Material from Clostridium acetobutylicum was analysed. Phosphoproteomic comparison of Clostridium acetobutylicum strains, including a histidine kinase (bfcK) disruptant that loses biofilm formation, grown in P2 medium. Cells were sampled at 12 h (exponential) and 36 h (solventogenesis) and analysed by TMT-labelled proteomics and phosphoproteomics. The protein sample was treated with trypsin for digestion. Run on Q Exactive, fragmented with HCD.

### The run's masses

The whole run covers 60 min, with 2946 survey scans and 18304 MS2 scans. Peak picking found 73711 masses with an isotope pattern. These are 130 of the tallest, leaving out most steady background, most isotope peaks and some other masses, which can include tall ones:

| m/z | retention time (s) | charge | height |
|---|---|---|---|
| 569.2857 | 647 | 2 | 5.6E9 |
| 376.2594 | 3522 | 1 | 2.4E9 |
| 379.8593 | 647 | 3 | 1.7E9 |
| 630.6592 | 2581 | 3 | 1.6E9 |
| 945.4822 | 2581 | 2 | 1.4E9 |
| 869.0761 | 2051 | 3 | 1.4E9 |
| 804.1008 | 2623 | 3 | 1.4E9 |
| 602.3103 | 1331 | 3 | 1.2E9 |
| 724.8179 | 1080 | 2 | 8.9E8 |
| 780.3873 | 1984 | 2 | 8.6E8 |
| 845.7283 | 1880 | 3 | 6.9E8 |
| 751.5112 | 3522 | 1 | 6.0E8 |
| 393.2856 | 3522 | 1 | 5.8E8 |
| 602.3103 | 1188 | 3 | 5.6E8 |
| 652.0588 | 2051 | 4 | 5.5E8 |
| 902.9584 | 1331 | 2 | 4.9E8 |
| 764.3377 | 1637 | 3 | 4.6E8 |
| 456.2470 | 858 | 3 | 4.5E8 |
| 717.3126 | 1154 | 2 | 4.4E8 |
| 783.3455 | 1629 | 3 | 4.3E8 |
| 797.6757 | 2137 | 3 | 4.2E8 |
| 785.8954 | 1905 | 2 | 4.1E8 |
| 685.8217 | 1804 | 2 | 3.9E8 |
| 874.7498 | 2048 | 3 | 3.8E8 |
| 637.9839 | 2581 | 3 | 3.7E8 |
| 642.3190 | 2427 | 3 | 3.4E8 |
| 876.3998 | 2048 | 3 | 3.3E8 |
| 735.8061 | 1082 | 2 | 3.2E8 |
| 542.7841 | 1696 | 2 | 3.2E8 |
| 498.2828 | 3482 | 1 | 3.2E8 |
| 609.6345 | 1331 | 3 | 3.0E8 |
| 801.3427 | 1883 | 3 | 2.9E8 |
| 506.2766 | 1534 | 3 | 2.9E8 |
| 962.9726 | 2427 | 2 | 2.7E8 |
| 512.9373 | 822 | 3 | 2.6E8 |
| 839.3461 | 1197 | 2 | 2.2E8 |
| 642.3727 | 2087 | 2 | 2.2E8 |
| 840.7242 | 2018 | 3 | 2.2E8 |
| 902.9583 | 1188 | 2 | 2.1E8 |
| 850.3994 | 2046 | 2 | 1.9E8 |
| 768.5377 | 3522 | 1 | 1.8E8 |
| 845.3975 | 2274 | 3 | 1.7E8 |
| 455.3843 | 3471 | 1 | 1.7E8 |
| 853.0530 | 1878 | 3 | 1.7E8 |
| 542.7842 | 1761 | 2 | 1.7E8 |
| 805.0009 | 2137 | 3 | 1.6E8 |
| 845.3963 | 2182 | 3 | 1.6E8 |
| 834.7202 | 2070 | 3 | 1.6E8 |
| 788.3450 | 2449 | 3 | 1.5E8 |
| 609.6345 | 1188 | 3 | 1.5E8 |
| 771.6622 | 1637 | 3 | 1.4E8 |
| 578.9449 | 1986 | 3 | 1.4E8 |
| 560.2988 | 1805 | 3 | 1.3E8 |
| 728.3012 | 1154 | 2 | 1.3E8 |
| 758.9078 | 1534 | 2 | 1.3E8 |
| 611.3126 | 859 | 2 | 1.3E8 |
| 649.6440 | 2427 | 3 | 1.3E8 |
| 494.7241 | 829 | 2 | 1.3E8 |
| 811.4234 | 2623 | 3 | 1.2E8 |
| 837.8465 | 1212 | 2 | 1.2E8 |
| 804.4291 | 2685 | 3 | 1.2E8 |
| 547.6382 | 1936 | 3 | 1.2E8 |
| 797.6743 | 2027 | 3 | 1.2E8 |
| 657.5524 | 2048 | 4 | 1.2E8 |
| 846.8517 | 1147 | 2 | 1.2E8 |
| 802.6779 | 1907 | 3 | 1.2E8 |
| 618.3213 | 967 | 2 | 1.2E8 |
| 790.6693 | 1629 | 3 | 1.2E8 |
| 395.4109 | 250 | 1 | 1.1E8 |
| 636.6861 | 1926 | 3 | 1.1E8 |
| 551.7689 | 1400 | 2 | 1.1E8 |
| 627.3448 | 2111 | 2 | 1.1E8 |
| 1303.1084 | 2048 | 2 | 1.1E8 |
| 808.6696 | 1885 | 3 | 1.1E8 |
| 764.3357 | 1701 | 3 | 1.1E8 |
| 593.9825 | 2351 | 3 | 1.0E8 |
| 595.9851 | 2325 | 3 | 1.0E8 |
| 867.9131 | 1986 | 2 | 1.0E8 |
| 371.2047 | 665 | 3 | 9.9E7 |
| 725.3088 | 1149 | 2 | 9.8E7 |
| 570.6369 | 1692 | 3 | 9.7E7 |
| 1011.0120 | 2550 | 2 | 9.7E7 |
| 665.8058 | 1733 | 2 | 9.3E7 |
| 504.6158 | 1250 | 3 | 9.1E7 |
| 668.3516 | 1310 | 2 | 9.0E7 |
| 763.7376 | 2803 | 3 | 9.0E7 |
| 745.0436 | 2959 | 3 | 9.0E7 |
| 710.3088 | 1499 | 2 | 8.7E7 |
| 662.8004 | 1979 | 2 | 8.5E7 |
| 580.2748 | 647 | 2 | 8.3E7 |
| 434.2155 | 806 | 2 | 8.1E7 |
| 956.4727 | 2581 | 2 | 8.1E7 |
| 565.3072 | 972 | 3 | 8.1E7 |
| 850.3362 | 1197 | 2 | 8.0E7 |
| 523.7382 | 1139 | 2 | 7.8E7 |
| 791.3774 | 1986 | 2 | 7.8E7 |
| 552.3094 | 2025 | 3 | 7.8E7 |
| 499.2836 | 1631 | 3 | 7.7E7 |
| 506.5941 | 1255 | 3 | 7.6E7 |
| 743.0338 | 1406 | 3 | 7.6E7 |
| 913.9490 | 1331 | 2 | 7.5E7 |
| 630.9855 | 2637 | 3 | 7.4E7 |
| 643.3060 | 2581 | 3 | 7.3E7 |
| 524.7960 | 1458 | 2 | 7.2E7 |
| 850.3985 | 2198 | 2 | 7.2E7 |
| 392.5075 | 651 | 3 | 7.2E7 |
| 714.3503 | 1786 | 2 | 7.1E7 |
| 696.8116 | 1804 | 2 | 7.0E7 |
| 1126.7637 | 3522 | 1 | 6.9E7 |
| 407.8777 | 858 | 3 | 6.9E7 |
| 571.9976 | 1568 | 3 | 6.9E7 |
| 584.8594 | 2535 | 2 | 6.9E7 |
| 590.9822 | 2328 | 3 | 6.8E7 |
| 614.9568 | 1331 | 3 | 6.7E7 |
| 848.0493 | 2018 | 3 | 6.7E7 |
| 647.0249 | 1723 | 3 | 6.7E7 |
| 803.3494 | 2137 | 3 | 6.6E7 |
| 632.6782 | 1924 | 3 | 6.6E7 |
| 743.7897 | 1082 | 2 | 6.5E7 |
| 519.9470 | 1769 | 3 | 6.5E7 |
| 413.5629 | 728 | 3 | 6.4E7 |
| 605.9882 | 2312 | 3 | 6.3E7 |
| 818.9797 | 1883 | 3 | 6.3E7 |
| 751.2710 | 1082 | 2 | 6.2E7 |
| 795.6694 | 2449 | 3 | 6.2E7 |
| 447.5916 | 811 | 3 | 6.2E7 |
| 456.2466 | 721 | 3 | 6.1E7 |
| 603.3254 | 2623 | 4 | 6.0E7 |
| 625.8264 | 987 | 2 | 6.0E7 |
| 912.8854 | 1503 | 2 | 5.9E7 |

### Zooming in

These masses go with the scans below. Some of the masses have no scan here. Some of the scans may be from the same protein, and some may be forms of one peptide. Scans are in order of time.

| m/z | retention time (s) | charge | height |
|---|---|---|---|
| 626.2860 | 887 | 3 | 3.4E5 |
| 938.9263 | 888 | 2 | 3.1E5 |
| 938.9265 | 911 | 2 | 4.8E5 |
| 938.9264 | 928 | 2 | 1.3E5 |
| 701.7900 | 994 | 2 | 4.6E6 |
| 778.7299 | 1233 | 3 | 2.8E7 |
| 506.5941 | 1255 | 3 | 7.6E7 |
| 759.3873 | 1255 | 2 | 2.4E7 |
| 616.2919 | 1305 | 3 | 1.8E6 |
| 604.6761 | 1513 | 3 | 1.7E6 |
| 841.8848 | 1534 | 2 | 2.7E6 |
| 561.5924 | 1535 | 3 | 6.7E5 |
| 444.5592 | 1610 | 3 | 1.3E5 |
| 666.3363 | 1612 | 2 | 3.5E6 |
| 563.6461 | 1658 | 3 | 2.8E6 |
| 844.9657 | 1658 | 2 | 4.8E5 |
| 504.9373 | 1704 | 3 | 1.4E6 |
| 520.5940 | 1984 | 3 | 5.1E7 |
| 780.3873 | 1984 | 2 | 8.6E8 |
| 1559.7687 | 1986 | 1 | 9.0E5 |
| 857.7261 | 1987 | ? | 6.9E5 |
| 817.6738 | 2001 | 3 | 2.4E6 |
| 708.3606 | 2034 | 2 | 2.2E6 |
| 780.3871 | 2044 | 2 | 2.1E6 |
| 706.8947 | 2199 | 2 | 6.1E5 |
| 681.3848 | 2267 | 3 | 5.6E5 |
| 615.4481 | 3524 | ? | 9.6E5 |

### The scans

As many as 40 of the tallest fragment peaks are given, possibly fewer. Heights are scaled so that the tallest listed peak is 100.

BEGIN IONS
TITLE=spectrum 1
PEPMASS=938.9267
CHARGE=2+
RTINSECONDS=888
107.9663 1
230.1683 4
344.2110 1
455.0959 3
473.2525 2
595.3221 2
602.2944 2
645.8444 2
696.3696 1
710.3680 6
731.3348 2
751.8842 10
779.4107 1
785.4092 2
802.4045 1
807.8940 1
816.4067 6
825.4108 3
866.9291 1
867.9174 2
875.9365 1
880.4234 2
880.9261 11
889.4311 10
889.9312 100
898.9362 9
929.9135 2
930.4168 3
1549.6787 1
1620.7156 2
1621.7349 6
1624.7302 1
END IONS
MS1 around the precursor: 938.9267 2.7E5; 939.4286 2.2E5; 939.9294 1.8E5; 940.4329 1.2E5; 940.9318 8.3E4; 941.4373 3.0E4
Peak labels: b1 = 344.2110, b2 = 473.2525, b3 = 602.2944, b4 = 731.3348, b6^2+ = 595.3221, b7^2+ = 645.8444, b8^2+ = 710.3680, b9-H3PO4^2+ = 751.8842, b10-H3PO4^2+ = 816.4067, p-H3PO4^2+ = 889.9312, p-H2O^2+ = 929.9135, whole tag = 230.1683, p-H2O^2+ 13C = 930.4168
Candidate: (+229.16)-NEEETK(+229.16)TET(+79.97)EE
Match probability: 98%
Protein: Putative septation protein SpoVG (spoVG, Q97E91)

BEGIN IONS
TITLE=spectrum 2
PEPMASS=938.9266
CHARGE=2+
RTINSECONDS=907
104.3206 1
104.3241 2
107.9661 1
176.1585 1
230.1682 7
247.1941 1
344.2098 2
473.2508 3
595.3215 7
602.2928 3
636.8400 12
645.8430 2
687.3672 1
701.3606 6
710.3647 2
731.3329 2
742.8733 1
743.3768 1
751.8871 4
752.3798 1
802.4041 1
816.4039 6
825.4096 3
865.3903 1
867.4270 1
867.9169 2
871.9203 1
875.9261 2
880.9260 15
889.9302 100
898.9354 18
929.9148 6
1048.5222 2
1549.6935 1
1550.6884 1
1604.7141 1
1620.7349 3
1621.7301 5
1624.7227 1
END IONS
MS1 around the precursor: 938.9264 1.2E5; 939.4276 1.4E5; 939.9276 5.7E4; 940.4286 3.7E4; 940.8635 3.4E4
Same precursor as scan 1 and at about the same time. A modification may sit on another residue here, which would move the fragments between the two sites. Shared peaks include that scan's b1, b2, b3, b4 and b6^2+.
Peak labels: b1 = 344.2098, b2 = 473.2508, b3 = 602.2928, b4 = 731.3329, b6^2+ = 595.3215, b10^2+ = 865.3903, y7-H3PO4 = 1048.5222, b7-H3PO4^2+ = 636.8400, b8-H3PO4^2+ = 701.3606, b9-H3PO4^2+ = 751.8871, b10-H3PO4^2+ = 816.4039, p-H3PO4^2+ = 889.9302, p-H2O^2+ = 929.9148, whole tag = 230.1682
Candidate: (+229.16)-NEEETK(+229.16)T(+79.97)ETEE
Match probability: 55%
Alternative assignments: (+229.16)-NEEETK(+229.16)TET(+79.97)EE (40%)
Protein: Putative septation protein SpoVG (spoVG, Q97E91)

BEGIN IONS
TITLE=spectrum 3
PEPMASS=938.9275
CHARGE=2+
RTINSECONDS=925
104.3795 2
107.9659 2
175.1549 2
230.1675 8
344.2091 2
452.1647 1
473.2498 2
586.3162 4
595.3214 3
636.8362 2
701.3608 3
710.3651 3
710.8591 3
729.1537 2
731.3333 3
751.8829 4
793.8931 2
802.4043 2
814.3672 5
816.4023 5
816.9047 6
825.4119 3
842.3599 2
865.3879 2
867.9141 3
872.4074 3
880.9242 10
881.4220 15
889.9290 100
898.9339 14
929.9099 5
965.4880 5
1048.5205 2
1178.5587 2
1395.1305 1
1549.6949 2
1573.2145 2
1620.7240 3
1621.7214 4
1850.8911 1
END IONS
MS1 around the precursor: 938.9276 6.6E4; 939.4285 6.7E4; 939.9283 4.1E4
The same precursor as scan 1. A modification may sit on another residue here, which would move the fragments between the two sites. The peaks in common include that scan's b1, b2 and b4.
Peak labels: y6 = 965.4880, b1 = 344.2091, b2 = 473.2498, b4 = 731.3333, b10^2+ = 865.3879, y7-H3PO4 = 1048.5205, b5-H3PO4 = 814.3672, b6-H3PO4^2+ = 586.3162, b7-H3PO4^2+ = 636.8362, b8-H3PO4^2+ = 701.3608, b9-H3PO4^2+ = 751.8829, b10-H3PO4^2+ = 816.4023, p-H3PO4^2+ = 889.9290, p-H2O^2+ = 929.9099, whole tag = 230.1675, b10-H3PO4^2+ 13C = 816.9047
Candidate: (+229.16)-NEEET(+79.97)K(+229.16)TETEE
Match probability: 98%
Protein: Putative septation protein SpoVG (spoVG, Q97E91)

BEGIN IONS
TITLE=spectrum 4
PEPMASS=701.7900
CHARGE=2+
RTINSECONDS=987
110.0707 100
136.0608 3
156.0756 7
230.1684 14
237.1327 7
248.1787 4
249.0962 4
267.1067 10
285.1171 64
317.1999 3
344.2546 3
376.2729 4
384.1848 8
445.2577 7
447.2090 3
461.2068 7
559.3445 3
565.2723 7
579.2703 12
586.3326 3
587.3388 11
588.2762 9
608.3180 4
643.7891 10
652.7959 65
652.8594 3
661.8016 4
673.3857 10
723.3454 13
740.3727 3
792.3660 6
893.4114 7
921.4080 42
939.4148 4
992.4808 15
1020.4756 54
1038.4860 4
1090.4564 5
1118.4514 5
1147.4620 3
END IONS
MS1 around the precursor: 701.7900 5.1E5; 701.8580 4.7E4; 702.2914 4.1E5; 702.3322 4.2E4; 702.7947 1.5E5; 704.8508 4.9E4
Peak labels: y2 = 285.1171, y3 = 384.1848, b1 = 317.1999, b2 = 445.2577, b3 = 608.3180, b4 = 723.3454, b7 = 1118.4514, y2-H2O = 267.1067, b5-H3PO4 = 792.3660, b6-H3PO4 = 921.4080, b7-H3PO4 = 1020.4756, b8-H3PO4^2+ = 579.2703, a7 = 1090.4564, p-H3PO4^2+ = 652.7959, internal VH = 237.1327, imm H = 110.0707, whole tag = 230.1684
Candidate: (+229.16)-SQYDS(+79.97)EVHE
Match probability: 99%
Protein: Transcription termination/antitermination protein NusA (nusA, Q97I54)

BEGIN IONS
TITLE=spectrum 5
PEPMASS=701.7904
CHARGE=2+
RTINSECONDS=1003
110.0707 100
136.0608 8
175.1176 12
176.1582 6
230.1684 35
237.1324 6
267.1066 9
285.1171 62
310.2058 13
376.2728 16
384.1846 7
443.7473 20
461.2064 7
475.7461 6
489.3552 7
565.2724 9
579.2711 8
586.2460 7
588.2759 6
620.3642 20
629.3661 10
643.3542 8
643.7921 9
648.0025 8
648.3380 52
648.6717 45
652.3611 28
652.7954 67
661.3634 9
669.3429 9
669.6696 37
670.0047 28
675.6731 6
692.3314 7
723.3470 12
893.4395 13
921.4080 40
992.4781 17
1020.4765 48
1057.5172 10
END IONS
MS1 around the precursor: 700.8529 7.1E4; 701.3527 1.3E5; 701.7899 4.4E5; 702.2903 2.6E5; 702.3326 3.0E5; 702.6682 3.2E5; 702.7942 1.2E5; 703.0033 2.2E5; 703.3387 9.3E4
Same precursor as scan 4 and at about the same time. The peaks in common include that scan's b4, y2 and y3.
Peak labels: y2 = 285.1171, y3 = 384.1846, b4 = 723.3470, y2-H2O = 267.1066, b6-H3PO4 = 921.4080, b7-H3PO4 = 1020.4765, b8-H3PO4^2+ = 579.2711, p-H3PO4^2+ = 652.7954, internal VH = 237.1324, imm H = 110.0707, whole tag = 230.1684
Candidate: (+229.16)-SQYDS(+79.97)EVHE
Match probability: 95%
Protein: Transcription termination/antitermination protein NusA (nusA, Q97I54)

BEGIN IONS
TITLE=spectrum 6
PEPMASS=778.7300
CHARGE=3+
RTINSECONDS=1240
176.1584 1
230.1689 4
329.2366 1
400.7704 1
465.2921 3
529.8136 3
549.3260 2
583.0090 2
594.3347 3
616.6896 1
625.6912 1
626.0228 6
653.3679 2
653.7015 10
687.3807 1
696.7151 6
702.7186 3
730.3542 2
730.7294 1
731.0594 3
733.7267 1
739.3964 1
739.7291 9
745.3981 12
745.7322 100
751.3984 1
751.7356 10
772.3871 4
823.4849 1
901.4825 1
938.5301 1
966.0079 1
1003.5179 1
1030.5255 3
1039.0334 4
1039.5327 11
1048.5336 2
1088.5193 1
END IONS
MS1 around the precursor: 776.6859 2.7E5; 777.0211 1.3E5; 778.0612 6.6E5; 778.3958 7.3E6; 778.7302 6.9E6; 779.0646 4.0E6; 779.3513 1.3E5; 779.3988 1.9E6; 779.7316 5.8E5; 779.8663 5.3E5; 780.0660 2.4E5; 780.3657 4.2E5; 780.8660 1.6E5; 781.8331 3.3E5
Peak labels: b1 = 329.2366, b3^2+ = 400.7704, b4^2+ = 465.2921, b5^2+ = 529.8136, b6^2+ = 594.3347, b8^2+ = 823.4849, b10^2+ = 938.5301, y7-H3PO4 = 1048.5336, p-H3PO4^3+ = 745.7322, p-H2O^3+ = 772.3871, whole tag = 230.1689
Candidate: (+229.16)-VK(+229.16)NEEETK(+229.16)TET(+79.97)EE at M+1
Match probability: 65%
Alternative assignments: (+229.16)-VK(+229.16)NEEETK(+229.16)T(+79.97)ETEE at M+1 (5%)
Protein: Putative septation protein SpoVG (spoVG, Q97E91), if the peptide is right

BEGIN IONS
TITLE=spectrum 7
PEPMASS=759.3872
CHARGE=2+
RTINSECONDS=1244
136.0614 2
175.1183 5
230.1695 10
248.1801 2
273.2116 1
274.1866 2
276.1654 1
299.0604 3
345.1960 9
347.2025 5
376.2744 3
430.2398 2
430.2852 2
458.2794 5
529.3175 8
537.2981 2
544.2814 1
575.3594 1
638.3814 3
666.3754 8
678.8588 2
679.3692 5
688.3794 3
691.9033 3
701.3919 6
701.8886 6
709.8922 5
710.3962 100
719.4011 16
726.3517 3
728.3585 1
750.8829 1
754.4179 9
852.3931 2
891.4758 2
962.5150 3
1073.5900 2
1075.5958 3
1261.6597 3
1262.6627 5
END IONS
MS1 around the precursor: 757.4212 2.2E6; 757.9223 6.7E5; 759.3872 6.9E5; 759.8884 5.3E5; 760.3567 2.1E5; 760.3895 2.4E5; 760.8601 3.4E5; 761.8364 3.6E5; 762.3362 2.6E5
Peak labels: y1 = 175.1183, y2 = 276.1654, y3 = 347.2025, y7 = 852.3931, b1 = 345.1960, b2 = 458.2794, b3 = 529.3175, b4 = 666.3754, y4-H3PO4 = 430.2398, y5-H3PO4 = 544.2814, y7-H3PO4 = 754.4179, y8-H3PO4 = 891.4758, y9-H3PO4 = 962.5150, y10-H3PO4 = 1075.5958, b8-H3PO4 = 1073.5900, b8-H3PO4^2+ = 537.2981, a2 = 430.2852, a4 = 638.3814, p-H3PO4^2+ = 710.3962, whole tag = 230.1695
Candidate: (+229.16)-DIAHPINT(+79.97)ATR
Match probability: 99%
Protein: Putative septation protein SpoVG (spoVG, Q97E91)

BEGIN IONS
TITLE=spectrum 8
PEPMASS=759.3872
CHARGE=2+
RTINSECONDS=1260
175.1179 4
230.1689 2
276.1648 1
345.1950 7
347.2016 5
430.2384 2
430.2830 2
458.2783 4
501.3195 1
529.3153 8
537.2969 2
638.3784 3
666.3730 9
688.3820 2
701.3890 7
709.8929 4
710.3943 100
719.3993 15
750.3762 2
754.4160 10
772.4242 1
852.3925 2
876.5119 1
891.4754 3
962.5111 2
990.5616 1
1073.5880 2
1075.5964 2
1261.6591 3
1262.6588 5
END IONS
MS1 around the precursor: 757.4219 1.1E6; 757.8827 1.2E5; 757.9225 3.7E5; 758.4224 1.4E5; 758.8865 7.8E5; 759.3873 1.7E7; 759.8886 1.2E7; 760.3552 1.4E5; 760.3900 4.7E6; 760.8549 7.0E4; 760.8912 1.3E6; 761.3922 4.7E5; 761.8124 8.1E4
The same precursor as scan 7 and at about the same time. The peaks in common include that scan's b1, b2, b3, b4, y1, y2, y3 and y7.
Peak labels: y1 = 175.1179, y2 = 276.1648, y3 = 347.2016, y7 = 852.3925, b1 = 345.1950, b2 = 458.2783, b3 = 529.3153, b4 = 666.3730, b6 = 876.5119, y4-H3PO4 = 430.2384, y7-H3PO4 = 754.4160, y8-H3PO4 = 891.4754, y9-H3PO4 = 962.5111, y10-H3PO4 = 1075.5964, b8-H3PO4 = 1073.5880, b8-H3PO4^2+ = 537.2969, a2 = 430.2830, a3 = 501.3195, a4 = 638.3784, p-H3PO4^2+ = 710.3943, p-H2O^2+ = 750.3762, whole tag = 230.1689
Candidate: (+229.16)-DIAHPINT(+79.97)ATR
Match probability: 99%
Protein: Putative septation protein SpoVG (spoVG, Q97E91)

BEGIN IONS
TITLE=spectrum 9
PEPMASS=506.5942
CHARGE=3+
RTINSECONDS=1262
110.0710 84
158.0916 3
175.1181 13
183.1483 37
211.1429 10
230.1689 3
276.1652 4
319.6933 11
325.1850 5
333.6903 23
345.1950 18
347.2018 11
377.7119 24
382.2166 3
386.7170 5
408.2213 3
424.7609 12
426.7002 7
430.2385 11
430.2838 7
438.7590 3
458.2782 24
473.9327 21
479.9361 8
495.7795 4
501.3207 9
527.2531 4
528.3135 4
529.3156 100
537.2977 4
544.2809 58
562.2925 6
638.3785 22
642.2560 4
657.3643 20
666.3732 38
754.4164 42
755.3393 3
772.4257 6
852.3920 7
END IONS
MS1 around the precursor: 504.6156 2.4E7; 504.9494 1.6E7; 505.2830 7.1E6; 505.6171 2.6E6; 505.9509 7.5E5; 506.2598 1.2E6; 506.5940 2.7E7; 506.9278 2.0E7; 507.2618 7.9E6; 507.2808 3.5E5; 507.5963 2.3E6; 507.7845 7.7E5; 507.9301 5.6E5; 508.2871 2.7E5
The same neutral mass as scan 7, at another charge and at about the same time. Recurring here: scan 7's b1, b2, b3, b4, y1, y2, y3 and y7.
Peak labels: y1 = 175.1181, y2 = 276.1652, y3 = 347.2018, y5 = 642.2560, y6 = 755.3393, y7 = 852.3920, y7^2+ = 426.7002, b1 = 345.1950, b2 = 458.2782, b3 = 529.3156, b4 = 666.3732, b4^2+ = 333.6903, b5^2+ = 382.2166, b6^2+ = 438.7590, b7^2+ = 495.7795, y1-NH3 = 158.0916, y4-H3PO4 = 430.2385, y5-H3PO4 = 544.2809, y6-H3PO4 = 657.3643, y7-H3PO4 = 754.4164, y7-H3PO4^2+ = 377.7119, b8-H3PO4^2+ = 537.2977, a2 = 430.2838, a3 = 501.3207, a4 = 638.3785, p-H3PO4^3+ = 473.9327, internal PI-CO = 183.1483, internal PI = 211.1429, internal PIN = 325.1850, imm H = 110.0710, whole tag = 230.1689
Candidate: (+229.16)-DIAHPINT(+79.97)ATR
Match probability: 99%
Protein: Putative septation protein SpoVG (spoVG, Q97E91)

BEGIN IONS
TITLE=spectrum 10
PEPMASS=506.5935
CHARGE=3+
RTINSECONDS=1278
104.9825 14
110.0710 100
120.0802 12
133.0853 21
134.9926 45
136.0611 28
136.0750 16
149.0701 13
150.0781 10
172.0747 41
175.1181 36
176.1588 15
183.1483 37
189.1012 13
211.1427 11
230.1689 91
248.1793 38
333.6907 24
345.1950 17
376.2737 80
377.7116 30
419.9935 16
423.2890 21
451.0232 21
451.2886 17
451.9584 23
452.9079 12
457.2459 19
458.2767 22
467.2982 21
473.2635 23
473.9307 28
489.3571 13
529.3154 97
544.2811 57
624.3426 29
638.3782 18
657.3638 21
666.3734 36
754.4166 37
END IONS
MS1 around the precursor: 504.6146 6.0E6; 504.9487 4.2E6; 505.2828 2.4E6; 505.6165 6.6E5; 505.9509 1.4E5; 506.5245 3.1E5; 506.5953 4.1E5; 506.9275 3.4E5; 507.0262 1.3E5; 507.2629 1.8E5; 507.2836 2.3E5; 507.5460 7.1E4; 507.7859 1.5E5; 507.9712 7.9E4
The same neutral mass as scan 7, in a different charge state. The peaks in common include scan 7's b1, b2, b3, b4 and y1.
Peak labels: y1 = 175.1181, b1 = 345.1950, b2 = 458.2767, b3 = 529.3154, b4 = 666.3734, b4^2+ = 333.6907, y5-H3PO4 = 544.2811, y6-H3PO4 = 657.3638, y7-H3PO4 = 754.4166, y7-H3PO4^2+ = 377.7116, a4 = 638.3782, p-H3PO4^3+ = 473.9307, internal PI-CO = 183.1483, internal PI = 211.1427, imm H = 110.0710, whole tag = 230.1689
Candidate: (+229.16)-DIAHPINT(+79.97)ATR
Match probability: 55%
Alternative assignments: (+229.16)-DIAHPINTAT(+79.97)R (45%)
Protein: Putative septation protein SpoVG (spoVG, Q97E91)

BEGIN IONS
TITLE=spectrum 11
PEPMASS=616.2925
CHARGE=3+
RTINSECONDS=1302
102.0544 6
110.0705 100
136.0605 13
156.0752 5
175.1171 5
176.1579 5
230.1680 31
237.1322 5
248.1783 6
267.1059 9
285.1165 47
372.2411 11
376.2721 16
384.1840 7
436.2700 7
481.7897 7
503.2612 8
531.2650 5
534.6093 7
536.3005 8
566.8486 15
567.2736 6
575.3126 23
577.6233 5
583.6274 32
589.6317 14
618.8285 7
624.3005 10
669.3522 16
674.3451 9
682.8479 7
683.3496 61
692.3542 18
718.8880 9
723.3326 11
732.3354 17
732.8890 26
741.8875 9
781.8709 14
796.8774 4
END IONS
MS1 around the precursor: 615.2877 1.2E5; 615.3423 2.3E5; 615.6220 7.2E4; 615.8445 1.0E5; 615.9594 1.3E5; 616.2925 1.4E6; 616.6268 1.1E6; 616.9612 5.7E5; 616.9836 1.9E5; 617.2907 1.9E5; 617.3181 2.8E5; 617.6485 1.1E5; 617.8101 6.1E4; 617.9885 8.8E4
Peak labels: y2 = 285.1165, y3 = 384.1840, b6^2+ = 624.3005, b8^2+ = 732.3354, b9^2+ = 781.8709, y2-H2O = 267.1059, b3-H3PO4^2+ = 372.2411, b4-H3PO4^2+ = 436.2700, b6-H3PO4^2+ = 575.3126, b7-H3PO4^2+ = 618.8285, b8-H3PO4^2+ = 683.3496, b8-H2O^2+ = 723.3326, b9-H3PO4^2+ = 732.8890, p-H3PO4^3+ = 583.6274, internal VH = 237.1322, imm E = 102.0544, imm H = 110.0705, whole tag = 230.1680
Candidate: (+229.16)-S(+79.97)K(+229.16)SQYDSEVHE
Match probability: 50%
Alternative assignments: (+229.16)-SK(+229.16)S(+79.97)QYDSEVHE (45%)
Protein: Transcription termination/antitermination protein NusA (nusA, Q97I54)

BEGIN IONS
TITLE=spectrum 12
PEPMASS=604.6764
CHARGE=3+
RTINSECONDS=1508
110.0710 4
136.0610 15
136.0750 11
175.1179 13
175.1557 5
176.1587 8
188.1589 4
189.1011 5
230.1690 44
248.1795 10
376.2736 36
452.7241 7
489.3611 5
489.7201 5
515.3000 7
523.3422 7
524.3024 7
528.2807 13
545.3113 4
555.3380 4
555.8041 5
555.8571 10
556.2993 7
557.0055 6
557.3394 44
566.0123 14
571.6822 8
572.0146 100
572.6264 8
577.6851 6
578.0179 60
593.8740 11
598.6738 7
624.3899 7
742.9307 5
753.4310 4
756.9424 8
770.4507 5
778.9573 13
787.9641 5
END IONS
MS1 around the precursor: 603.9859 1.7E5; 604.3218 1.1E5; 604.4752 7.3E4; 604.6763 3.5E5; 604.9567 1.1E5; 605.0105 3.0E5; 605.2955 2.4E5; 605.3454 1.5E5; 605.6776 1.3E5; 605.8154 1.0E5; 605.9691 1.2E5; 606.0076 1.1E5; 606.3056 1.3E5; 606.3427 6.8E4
Peak labels: no assignments
Candidate: unknown

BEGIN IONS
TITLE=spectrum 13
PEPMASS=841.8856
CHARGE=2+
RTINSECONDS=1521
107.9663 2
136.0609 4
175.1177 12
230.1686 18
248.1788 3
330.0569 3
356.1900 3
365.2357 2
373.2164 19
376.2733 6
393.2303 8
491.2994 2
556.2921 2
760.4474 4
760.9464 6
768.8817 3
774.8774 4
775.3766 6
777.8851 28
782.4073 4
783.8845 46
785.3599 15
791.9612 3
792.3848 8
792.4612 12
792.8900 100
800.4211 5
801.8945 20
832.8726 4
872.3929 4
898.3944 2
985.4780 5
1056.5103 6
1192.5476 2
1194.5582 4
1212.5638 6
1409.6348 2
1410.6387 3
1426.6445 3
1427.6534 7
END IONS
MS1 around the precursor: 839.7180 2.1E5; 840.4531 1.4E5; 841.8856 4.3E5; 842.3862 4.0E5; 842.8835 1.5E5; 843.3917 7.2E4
Peak labels: y1 = 175.1177, y3 = 373.2164, y8 = 898.3944, b1 = 393.2303, b2 = 556.2921, b4 = 785.3599, b5 = 872.3929, b6 = 985.4780, b7 = 1056.5103, y3-NH3 = 356.1900, y8-H3PO4 = 800.4211, y11-H3PO4 = 1192.5476, b9-H3PO4 = 1212.5638, a1 = 365.2357, p-H3PO4^2+ = 792.8900, p-H2O^2+ = 832.8726, whole tag = 230.1686
Candidate: (+229.16)-YYNDSIASS(+79.97)PTR
Match probability: 90%
Alternative assignments: (+229.16)-YYNDSIAS(+79.97)SPTR (10%)
Protein: UDP-N-acetylmuramoylalanine--D-glutamate ligase (murD, Q97EB9)

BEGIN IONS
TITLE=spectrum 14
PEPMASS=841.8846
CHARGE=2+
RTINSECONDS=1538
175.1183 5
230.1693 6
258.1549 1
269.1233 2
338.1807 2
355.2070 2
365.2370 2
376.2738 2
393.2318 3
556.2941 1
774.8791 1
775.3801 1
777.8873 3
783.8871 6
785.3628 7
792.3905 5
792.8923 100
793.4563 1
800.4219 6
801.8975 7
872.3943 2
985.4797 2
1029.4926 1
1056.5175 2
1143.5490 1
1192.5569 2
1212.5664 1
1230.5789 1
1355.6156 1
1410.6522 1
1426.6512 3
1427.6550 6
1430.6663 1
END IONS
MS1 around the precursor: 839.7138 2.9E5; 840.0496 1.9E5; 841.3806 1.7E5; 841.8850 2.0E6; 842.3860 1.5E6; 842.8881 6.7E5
Same precursor as scan 13 and at about the same time. A modification may sit on another residue here, which would move the fragments between the two sites. The peaks in common include scan 13's b1, b2, b4, b5, b6, b7 and y1.
Peak labels: y1 = 175.1183, b1 = 393.2318, b2 = 556.2941, b4 = 785.3628, b5 = 872.3943, b6 = 985.4797, b7 = 1056.5175, b8 = 1143.5490, b9 = 1230.5789, y2-H3PO4 = 258.1549, y3-H3PO4 = 355.2070, y8-H3PO4 = 800.4219, y10-H3PO4 = 1029.4926, y11-H3PO4 = 1192.5569, b9-H2O = 1212.5664, a1 = 365.2370, p-H3PO4^2+ = 792.8923, whole tag = 230.1693
Candidate: (+229.16)-YYNDSIASSPT(+79.97)R
Match probability: 95%
Protein: UDP-N-acetylmuramoylalanine--D-glutamate ligase (murD, Q97EB9)

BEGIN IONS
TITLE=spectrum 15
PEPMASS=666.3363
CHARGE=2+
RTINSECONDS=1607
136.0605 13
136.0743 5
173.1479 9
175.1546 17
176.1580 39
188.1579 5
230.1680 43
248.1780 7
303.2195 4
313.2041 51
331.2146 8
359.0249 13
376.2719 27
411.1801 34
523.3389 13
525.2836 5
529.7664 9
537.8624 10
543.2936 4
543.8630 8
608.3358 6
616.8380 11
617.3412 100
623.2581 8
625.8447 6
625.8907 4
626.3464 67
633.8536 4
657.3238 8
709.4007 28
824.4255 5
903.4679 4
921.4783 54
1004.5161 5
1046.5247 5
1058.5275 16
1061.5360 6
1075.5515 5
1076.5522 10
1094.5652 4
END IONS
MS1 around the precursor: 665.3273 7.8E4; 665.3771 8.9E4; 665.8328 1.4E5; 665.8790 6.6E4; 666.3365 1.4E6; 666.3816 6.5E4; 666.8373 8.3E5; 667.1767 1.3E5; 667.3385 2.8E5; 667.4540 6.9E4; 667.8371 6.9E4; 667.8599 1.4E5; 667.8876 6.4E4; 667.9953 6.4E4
Peak labels: y1 = 376.2719, y2 = 523.3389, y4 = 709.4007, y5 = 824.4255, y6 = 921.4783, b1 = 411.1801, b3 = 623.2581, y6-H2O = 903.4679, b3-H3PO4 = 525.2836, p-H3PO4^2+ = 617.3412, p-H2O^2+ = 657.3238, whole tag = 230.1680
Candidate: (+229.16)-T(+79.97)PDGEFK(+229.16)
Match probability: 99%
Protein: Putative septation protein SpoVG (spoVG, Q97E91)

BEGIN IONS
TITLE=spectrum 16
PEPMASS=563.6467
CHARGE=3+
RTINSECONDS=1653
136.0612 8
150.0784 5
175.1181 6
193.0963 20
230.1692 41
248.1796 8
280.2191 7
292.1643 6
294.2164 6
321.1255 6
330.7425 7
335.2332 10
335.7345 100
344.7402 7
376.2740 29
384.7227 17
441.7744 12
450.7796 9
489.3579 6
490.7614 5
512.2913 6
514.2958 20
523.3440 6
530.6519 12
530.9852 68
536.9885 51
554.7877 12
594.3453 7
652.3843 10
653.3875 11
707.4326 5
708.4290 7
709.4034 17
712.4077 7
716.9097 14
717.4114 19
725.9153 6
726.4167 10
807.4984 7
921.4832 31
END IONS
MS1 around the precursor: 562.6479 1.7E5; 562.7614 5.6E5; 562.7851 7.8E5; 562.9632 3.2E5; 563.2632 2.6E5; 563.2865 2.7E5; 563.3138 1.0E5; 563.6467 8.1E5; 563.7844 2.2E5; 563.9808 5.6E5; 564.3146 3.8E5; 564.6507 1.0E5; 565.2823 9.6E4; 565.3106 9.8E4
Against scan 15, the neutral mass is about 357.26 Da heavier. Shared peaks include scan 15's y1, y2, y4 and y6.
Peak labels: y1 = 376.2740, y2 = 523.3440, y3 = 652.3843, y4 = 709.4034, y6 = 921.4832, b1^2+ = 294.2164, b2^2+ = 384.7227, b4^2+ = 490.7614, b2-H3PO4^2+ = 335.7345, b4-H3PO4^2+ = 441.7744, p-H3PO4^3+ = 530.9852, whole tag = 230.1692
Candidate: (+229.16)-K(+229.16)T(+79.97)PDGEFK(+229.16)
Match probability: 99%
Protein: Putative septation protein SpoVG (spoVG, Q97E91)

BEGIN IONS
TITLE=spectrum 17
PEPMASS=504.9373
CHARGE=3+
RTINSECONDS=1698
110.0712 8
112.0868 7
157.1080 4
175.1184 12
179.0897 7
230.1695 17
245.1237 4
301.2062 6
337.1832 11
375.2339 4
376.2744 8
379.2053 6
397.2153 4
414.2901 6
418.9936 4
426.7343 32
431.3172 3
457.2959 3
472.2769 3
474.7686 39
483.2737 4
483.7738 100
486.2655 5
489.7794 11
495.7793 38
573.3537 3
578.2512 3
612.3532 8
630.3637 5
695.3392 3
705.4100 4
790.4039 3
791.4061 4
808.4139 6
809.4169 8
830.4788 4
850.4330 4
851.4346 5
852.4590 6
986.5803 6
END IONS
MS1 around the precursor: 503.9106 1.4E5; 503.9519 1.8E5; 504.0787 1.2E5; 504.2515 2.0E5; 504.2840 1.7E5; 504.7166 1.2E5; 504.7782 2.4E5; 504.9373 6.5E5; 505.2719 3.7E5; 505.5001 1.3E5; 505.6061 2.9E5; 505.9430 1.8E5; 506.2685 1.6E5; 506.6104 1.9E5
Peak labels: y1 = 376.2744, b2 = 457.2959, b4 = 705.4100, y3-H3PO4 = 573.3537, p-H3PO4^3+ = 472.2769, imm H = 110.0712, whole tag = 230.1695
Candidate: (+229.16)-NIFTHQS(+79.97)K(+229.16)
Match probability: 60%
Protein: UDP-N-acetylmuramoylalanine--D-glutamate ligase (murD, Q97EB9), if the peptide is right

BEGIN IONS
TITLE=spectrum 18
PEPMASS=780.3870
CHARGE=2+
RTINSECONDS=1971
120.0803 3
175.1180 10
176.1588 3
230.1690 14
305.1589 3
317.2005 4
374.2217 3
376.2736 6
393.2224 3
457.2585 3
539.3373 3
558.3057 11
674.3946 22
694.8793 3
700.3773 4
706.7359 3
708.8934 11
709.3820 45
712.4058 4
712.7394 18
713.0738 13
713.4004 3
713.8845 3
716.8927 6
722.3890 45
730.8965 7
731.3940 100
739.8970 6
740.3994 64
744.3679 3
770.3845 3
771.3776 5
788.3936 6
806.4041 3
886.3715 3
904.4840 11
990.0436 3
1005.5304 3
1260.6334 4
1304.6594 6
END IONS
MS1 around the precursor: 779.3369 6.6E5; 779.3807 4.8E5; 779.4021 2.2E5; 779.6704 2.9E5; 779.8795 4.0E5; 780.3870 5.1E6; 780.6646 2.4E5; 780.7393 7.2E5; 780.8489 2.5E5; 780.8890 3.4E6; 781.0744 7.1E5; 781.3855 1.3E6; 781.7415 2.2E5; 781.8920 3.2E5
Peak labels: y1 = 175.1180, y3 = 393.2224, y6 = 674.3946, y8 = 904.4840, y9 = 1005.5304, b1 = 317.2005, b2 = 374.2217, b6 = 886.3715, y2-NH3 = 305.1589, b3-H3PO4 = 457.2585, b4-H3PO4 = 558.3057, b6-H3PO4 = 788.3936, p-H3PO4^2+ = 731.3940, p-H2O^2+ = 771.3776, imm F = 120.0803, whole tag = 230.1690
Candidate: (+229.16)-SGT(+79.97)TTEPAIAFR
Match probability: 95%
Protein: Glucose-6-phosphate isomerase (pgi, Q97FP8)

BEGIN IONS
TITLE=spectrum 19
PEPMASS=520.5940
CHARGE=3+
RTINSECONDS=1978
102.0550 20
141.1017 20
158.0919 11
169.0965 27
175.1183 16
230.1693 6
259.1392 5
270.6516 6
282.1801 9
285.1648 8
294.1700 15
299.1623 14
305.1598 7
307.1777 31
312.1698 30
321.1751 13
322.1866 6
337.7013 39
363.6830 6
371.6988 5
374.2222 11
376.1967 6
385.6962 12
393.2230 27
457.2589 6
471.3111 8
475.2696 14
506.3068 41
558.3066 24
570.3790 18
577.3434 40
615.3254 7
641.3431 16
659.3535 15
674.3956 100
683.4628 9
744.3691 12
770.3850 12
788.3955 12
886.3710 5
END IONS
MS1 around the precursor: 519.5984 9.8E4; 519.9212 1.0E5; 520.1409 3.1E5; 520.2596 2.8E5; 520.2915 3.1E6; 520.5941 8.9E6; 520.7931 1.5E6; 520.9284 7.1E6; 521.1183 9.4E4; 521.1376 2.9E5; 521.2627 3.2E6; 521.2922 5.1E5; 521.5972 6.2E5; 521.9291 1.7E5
Same neutral mass as scan 18, in a different charge state and at about the same time. A modification may sit on another residue here, which would move the fragments between the two sites. Shared peaks include scan 18's b2, b6, y1, y3 and y6.
Peak labels: y1 = 175.1183, y2 = 322.1866, y3 = 393.2230, y4 = 506.3068, y5 = 577.3434, y6 = 674.3956, y6^2+ = 337.7013, b2 = 374.2222, b3 = 475.2696, b6 = 886.3710, y1-NH3 = 158.0919, y2-NH3 = 305.1598, y3-NH3 = 376.1967, b3-H2O = 457.2589, b4-H3PO4 = 558.3066, b5-H3PO4 = 659.3535, b6-H3PO4 = 788.3955, internal PA-CO = 141.1017, internal PA = 169.0965, internal PAI = 282.1801, imm E = 102.0550, whole tag = 230.1693
Candidate: (+229.16)-SGTT(+79.97)TEPAIAFR
Match probability: 70%
Alternative assignments: (+229.16)-SGTTT(+79.97)EPAIAFR (25%)
Protein: Glucose-6-phosphate isomerase (pgi, Q97FP8)

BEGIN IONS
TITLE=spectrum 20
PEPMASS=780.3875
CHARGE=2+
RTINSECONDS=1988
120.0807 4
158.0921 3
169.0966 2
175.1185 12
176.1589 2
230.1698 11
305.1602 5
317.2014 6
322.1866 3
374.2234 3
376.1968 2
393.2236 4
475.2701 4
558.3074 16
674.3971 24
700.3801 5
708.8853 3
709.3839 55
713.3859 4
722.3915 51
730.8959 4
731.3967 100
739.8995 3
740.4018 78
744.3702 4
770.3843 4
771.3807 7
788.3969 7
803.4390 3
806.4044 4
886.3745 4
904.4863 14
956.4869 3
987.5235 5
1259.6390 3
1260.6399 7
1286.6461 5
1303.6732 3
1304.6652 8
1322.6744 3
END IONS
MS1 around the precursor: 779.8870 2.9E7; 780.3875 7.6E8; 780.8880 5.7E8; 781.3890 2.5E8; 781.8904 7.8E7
The same precursor as scan 18 and at about the same time. A modification may sit on another residue here, which would move the fragments between the two sites. Shared peaks include scan 18's b1, b2, b6, y1, y3, y6 and y8.
Peak labels: y1 = 175.1185, y2 = 322.1866, y3 = 393.2236, y6 = 674.3971, y7 = 803.4390, y8 = 904.4863, b1 = 317.2014, b2 = 374.2234, b3 = 475.2701, b6 = 886.3745, y1-NH3 = 158.0921, y2-NH3 = 305.1602, y3-NH3 = 376.1968, y9-H3PO4 = 987.5235, b4-H3PO4 = 558.3074, b6-H3PO4 = 788.3969, b8-H3PO4 = 956.4869, p-H3PO4^2+ = 731.3967, p-H2O^2+ = 771.3807, internal PA = 169.0966, imm F = 120.0807, whole tag = 230.1698
Candidate: (+229.16)-SGTT(+79.97)TEPAIAFR
Match probability: 98%
Protein: Glucose-6-phosphate isomerase (pgi, Q97FP8)

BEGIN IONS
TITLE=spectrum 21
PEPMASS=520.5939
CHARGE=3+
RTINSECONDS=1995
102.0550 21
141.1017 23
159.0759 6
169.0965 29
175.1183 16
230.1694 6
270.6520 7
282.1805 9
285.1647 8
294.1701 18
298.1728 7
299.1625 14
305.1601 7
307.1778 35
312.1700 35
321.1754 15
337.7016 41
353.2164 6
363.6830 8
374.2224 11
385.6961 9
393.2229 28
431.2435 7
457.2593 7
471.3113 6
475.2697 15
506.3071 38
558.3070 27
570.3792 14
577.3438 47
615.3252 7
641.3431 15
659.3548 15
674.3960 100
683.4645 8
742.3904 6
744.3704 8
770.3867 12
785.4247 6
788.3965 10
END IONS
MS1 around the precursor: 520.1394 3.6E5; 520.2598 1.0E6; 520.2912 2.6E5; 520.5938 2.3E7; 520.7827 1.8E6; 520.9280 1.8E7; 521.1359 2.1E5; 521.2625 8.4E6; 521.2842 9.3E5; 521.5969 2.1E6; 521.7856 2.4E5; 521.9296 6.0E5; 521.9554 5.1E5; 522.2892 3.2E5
The same neutral mass as scan 18, in a different charge state and at about the same time. A modification may sit on another residue here, which would move the fragments between the two sites. The peaks in common include that scan's b2, y1, y3 and y6.
Peak labels: y1 = 175.1183, y3 = 393.2229, y4 = 506.3071, y5 = 577.3438, y6 = 674.3960, y6^2+ = 337.7016, b2 = 374.2224, b3 = 475.2697, y2-NH3 = 305.1601, y7-H2O = 785.4247, b3-H2O = 457.2593, b4-H3PO4 = 558.3070, b5-H3PO4 = 659.3548, b6-H3PO4 = 788.3965, internal PA-CO = 141.1017, internal GT = 159.0759, internal PA = 169.0965, internal PAI = 282.1805, internal PAIA = 353.2164, imm E = 102.0550, whole tag = 230.1694
Candidate: (+229.16)-SGTT(+79.97)TEPAIAFR
Match probability: 60%
Alternative assignments: (+229.16)-SGTTT(+79.97)EPAIAFR (35%); (+229.16)-SGT(+79.97)TTEPAIAFR (5%)
Protein: Glucose-6-phosphate isomerase (pgi, Q97FP8)

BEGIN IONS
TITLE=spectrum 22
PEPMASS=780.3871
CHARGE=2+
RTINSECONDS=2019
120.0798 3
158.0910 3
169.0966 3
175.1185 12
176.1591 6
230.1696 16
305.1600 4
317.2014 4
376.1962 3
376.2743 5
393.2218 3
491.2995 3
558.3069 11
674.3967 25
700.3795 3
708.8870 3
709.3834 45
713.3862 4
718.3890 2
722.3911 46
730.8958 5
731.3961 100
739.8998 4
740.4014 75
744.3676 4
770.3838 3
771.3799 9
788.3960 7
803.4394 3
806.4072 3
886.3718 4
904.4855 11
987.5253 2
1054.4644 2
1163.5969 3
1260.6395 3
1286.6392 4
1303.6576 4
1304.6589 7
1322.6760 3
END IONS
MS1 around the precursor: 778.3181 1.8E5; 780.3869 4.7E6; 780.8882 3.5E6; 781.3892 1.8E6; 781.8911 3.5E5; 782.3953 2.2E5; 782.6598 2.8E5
Same precursor as scan 18. A modification may sit on another residue here, which would move the fragments between the two sites. The peaks in common include that scan's b1, b6, y1, y3, y6 and y8.
Peak labels: y1 = 175.1185, y3 = 393.2218, y6 = 674.3967, y7 = 803.4394, y8 = 904.4855, b1 = 317.2014, b6 = 886.3718, b8 = 1054.4644, y1-NH3 = 158.0910, y2-NH3 = 305.1600, y3-NH3 = 376.1962, y9-H3PO4 = 987.5253, b4-H3PO4 = 558.3069, b6-H3PO4 = 788.3960, p-H3PO4^2+ = 731.3961, p-H2O^2+ = 771.3799, internal PA = 169.0966, imm F = 120.0798, whole tag = 230.1696
Candidate: (+229.16)-SGTT(+79.97)TEPAIAFR
Match probability: 75%
Alternative assignments: (+229.16)-SGT(+79.97)TTEPAIAFR (20%)
Protein: Glucose-6-phosphate isomerase (pgi, Q97FP8)

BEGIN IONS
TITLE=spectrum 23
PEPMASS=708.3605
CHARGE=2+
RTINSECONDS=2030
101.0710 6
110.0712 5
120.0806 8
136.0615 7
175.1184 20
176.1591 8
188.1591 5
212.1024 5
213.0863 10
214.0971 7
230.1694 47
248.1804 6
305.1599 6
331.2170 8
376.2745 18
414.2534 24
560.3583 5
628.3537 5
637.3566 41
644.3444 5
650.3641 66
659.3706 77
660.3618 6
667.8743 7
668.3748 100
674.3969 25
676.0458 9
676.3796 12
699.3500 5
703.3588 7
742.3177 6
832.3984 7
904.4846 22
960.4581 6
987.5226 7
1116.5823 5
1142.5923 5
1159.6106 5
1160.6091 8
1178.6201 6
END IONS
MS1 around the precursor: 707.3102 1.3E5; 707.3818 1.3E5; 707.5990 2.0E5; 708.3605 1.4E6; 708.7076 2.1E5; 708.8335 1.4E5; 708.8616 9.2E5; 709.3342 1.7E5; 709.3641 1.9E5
Relative to scan 18, the neutral mass is about 144.05 Da lighter. Recurring here: that scan's y1, y6 and y8. Moved by the same mass: scan 18's b6 to 742.3177 (b4 here).
Peak labels: y1 = 175.1184, y6 = 674.3969, y8 = 904.4846, b1 = 331.2170, b4 = 742.3177, y2-NH3 = 305.1599, y9-H3PO4 = 987.5226, b2-H3PO4 = 414.2534, b4-H3PO4 = 644.3444, p-H3PO4^2+ = 659.3706, p-H2O^2+ = 699.3500, imm F = 120.0806, whole tag = 230.1694
Candidate: (+229.16)-TT(+79.97)TEPAIAFR
Match probability: 80%
Protein: Glucose-6-phosphate isomerase (pgi, Q97FP8), if the peptide is right

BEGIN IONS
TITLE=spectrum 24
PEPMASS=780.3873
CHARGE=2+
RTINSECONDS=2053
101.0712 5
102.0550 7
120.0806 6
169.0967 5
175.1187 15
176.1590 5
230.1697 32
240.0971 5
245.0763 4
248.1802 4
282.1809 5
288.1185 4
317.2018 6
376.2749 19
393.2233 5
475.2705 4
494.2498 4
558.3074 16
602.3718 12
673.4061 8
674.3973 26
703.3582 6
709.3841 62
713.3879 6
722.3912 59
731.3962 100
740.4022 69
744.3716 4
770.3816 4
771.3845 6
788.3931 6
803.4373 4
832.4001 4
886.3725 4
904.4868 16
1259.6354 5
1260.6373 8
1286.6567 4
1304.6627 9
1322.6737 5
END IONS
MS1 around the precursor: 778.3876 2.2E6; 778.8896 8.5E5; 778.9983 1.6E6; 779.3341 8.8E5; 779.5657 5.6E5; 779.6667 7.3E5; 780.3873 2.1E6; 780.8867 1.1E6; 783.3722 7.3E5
Same precursor as scan 20. Recurring here: that scan's b1, b3, b6, y1, y3, y6, y7 and y8.
Peak labels: y1 = 175.1187, y3 = 393.2233, y6 = 674.3973, y7 = 803.4373, y8 = 904.4868, b1 = 317.2018, b3 = 475.2705, b6 = 886.3725, b4-H3PO4 = 558.3074, b6-H3PO4 = 788.3931, p-H3PO4^2+ = 731.3962, p-H2O^2+ = 771.3845, internal PAI = 282.1809, imm E = 102.0550, imm F = 120.0806, whole tag = 230.1697
Candidate: (+229.16)-SGTT(+79.97)TEPAIAFR
Match probability: 98%
Protein: Glucose-6-phosphate isomerase (pgi, Q97FP8)

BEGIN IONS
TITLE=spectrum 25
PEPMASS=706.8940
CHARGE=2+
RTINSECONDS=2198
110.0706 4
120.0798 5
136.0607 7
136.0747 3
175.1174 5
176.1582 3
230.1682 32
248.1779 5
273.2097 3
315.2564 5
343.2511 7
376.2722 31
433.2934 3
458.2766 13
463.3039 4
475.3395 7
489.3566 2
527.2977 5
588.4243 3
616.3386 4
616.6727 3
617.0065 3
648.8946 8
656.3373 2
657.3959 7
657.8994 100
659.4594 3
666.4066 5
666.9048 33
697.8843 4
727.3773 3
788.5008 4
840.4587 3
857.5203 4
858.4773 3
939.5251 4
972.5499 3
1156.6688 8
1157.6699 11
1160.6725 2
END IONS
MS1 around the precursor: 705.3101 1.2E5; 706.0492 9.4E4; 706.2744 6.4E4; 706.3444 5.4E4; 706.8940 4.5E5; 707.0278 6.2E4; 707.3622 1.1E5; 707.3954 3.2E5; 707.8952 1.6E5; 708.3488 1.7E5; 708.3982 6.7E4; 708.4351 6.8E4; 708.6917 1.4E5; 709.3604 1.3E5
Peak labels: y1 = 376.2722, y2 = 475.3395, y3 = 588.4243, y4 = 659.4594, y5 = 788.5008, b1 = 343.2511, b2 = 458.2766, y6-H3PO4 = 857.5203, y7-H3PO4 = 972.5499, b3-H3PO4 = 527.2977, b4-H3PO4 = 656.3373, b5-H3PO4 = 727.3773, b6-H3PO4 = 840.4587, b7-H3PO4 = 939.5251, a1 = 315.2564, p-H3PO4^2+ = 657.8994, p-H2O^2+ = 697.8843, whole tag = 230.1682
Candidate: (+229.16)-IDS(+79.97)EALVK(+229.16)
Match probability: 99%
Protein: UDP-N-acetylmuramoylalanine--D-glutamate ligase (murD, Q97EB9)

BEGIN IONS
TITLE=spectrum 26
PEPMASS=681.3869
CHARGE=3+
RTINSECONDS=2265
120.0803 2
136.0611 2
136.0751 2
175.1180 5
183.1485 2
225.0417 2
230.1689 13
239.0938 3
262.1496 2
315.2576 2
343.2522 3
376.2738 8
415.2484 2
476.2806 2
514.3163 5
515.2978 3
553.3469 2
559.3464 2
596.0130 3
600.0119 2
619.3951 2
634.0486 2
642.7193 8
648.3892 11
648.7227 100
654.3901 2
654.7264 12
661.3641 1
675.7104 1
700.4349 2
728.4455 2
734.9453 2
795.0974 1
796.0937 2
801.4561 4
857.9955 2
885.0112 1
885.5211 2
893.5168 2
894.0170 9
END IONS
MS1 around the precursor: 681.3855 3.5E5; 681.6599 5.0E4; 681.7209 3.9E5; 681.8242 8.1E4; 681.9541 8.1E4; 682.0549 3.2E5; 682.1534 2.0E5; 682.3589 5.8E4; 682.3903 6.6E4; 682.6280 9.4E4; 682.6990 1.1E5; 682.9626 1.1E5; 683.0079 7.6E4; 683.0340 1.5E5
Peak labels: y1 = 175.1180, y2 = 262.1496, y4 = 476.2806, b1 = 343.2522, b6 = 728.4455, b11^2+ = 700.4349, y15-H3PO4^2+ = 801.4561, b12-H3PO4^2+ = 734.9453, b15-H3PO4^2+ = 885.5211, a1 = 315.2576, p-H3PO4^3+ = 648.7227, p-NH3^3+ = 675.7104, whole tag = 230.1689
Candidate: (+229.16)-IGLTGGIGSGK(+229.16)S(+79.97)TISR
Match probability: 70%
Alternative assignments: (+229.16)-IGLTGGIGS(+79.97)GK(+229.16)STISR (15%)
Protein: Dephospho-CoA kinase (coaE, Q97K22)

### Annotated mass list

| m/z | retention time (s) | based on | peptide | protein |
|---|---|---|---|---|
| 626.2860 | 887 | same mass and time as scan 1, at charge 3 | (+229.16)-NEEETK(+229.16)TET(+79.97)EE | spoVG |
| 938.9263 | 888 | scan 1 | (+229.16)-NEEETK(+229.16)TET(+79.97)EE | spoVG |
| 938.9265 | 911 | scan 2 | (+229.16)-NEEETK(+229.16)T(+79.97)ETEE (site uncertain) | spoVG |
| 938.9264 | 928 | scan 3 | (+229.16)-NEEET(+79.97)K(+229.16)TETEE | spoVG |
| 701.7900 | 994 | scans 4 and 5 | (+229.16)-SQYDS(+79.97)EVHE | nusA |
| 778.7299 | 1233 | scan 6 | (+229.16)-VK(+229.16)NEEETK(+229.16)TET(+79.97)EE at M+1 (uncertain) | spoVG, if the peptide is right |
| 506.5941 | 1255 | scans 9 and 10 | (+229.16)-DIAHPINT(+79.97)ATR | spoVG |
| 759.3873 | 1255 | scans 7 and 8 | (+229.16)-DIAHPINT(+79.97)ATR | spoVG |
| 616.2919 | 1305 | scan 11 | (+229.16)-S(+79.97)K(+229.16)SQYDSEVHE (site uncertain) | nusA |
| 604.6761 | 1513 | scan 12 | no label | - |
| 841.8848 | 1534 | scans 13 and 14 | (+229.16)-YYNDSIASSPT(+79.97)R | murD |
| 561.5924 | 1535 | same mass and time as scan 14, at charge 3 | (+229.16)-YYNDSIASSPT(+79.97)R | murD |
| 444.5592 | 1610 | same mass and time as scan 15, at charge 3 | (+229.16)-T(+79.97)PDGEFK(+229.16) | spoVG |
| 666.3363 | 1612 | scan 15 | (+229.16)-T(+79.97)PDGEFK(+229.16) | spoVG |
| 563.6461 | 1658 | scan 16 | (+229.16)-K(+229.16)T(+79.97)PDGEFK(+229.16) | spoVG |
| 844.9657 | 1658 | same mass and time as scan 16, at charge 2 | (+229.16)-K(+229.16)T(+79.97)PDGEFK(+229.16) | spoVG |
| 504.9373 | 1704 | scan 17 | (+229.16)-NIFTHQS(+79.97)K(+229.16) (uncertain) | murD, if the peptide is right |
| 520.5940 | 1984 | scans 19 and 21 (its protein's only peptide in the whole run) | (+229.16)-SGTT(+79.97)TEPAIAFR (site uncertain) | pgi (rests on one peptide) |
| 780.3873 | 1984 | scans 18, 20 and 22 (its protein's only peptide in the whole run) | (+229.16)-SGTT(+79.97)TEPAIAFR | pgi (rests on one peptide) |
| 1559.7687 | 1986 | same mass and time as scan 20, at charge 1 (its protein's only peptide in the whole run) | (+229.16)-SGTT(+79.97)TEPAIAFR | pgi (rests on one peptide) |
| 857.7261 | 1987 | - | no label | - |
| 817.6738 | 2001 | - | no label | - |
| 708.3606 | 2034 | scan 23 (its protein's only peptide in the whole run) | (+229.16)-TT(+79.97)TEPAIAFR (uncertain) | pgi, if the peptide is right (rests on one peptide) |
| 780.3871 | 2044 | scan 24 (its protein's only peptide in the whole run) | (+229.16)-SGTT(+79.97)TEPAIAFR | pgi (rests on one peptide) |
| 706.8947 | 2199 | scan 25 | (+229.16)-IDS(+79.97)EALVK(+229.16) | murD |
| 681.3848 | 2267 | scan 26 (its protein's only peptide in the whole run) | (+229.16)-IGLTGGIGSGK(+229.16)S(+79.97)TISR (site uncertain) | coaE (rests on one peptide) |
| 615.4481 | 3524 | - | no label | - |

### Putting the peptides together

- Scans 1, 2, 3, 7, 8, 9, 10, 15 and 16: 4 peptides of Putative septation protein SpoVG (spoVG, Q97E91). These scans cover residues 51-69 and 85-95 of its 95 residues. Scan 6 may belong here too.
- Scans 4, 5 and 11: 2 peptides of Transcription termination/antitermination protein NusA (nusA, Q97I54). These scans cover residues 343-353 of its 353 residues.
- Scans 13, 14 and 25: 2 peptides of UDP-N-acetylmuramoylalanine--D-glutamate ligase (murD, Q97EB9). These scans cover residues 90-97 and 332-343 of its 462 residues. Scan 17 may belong here too.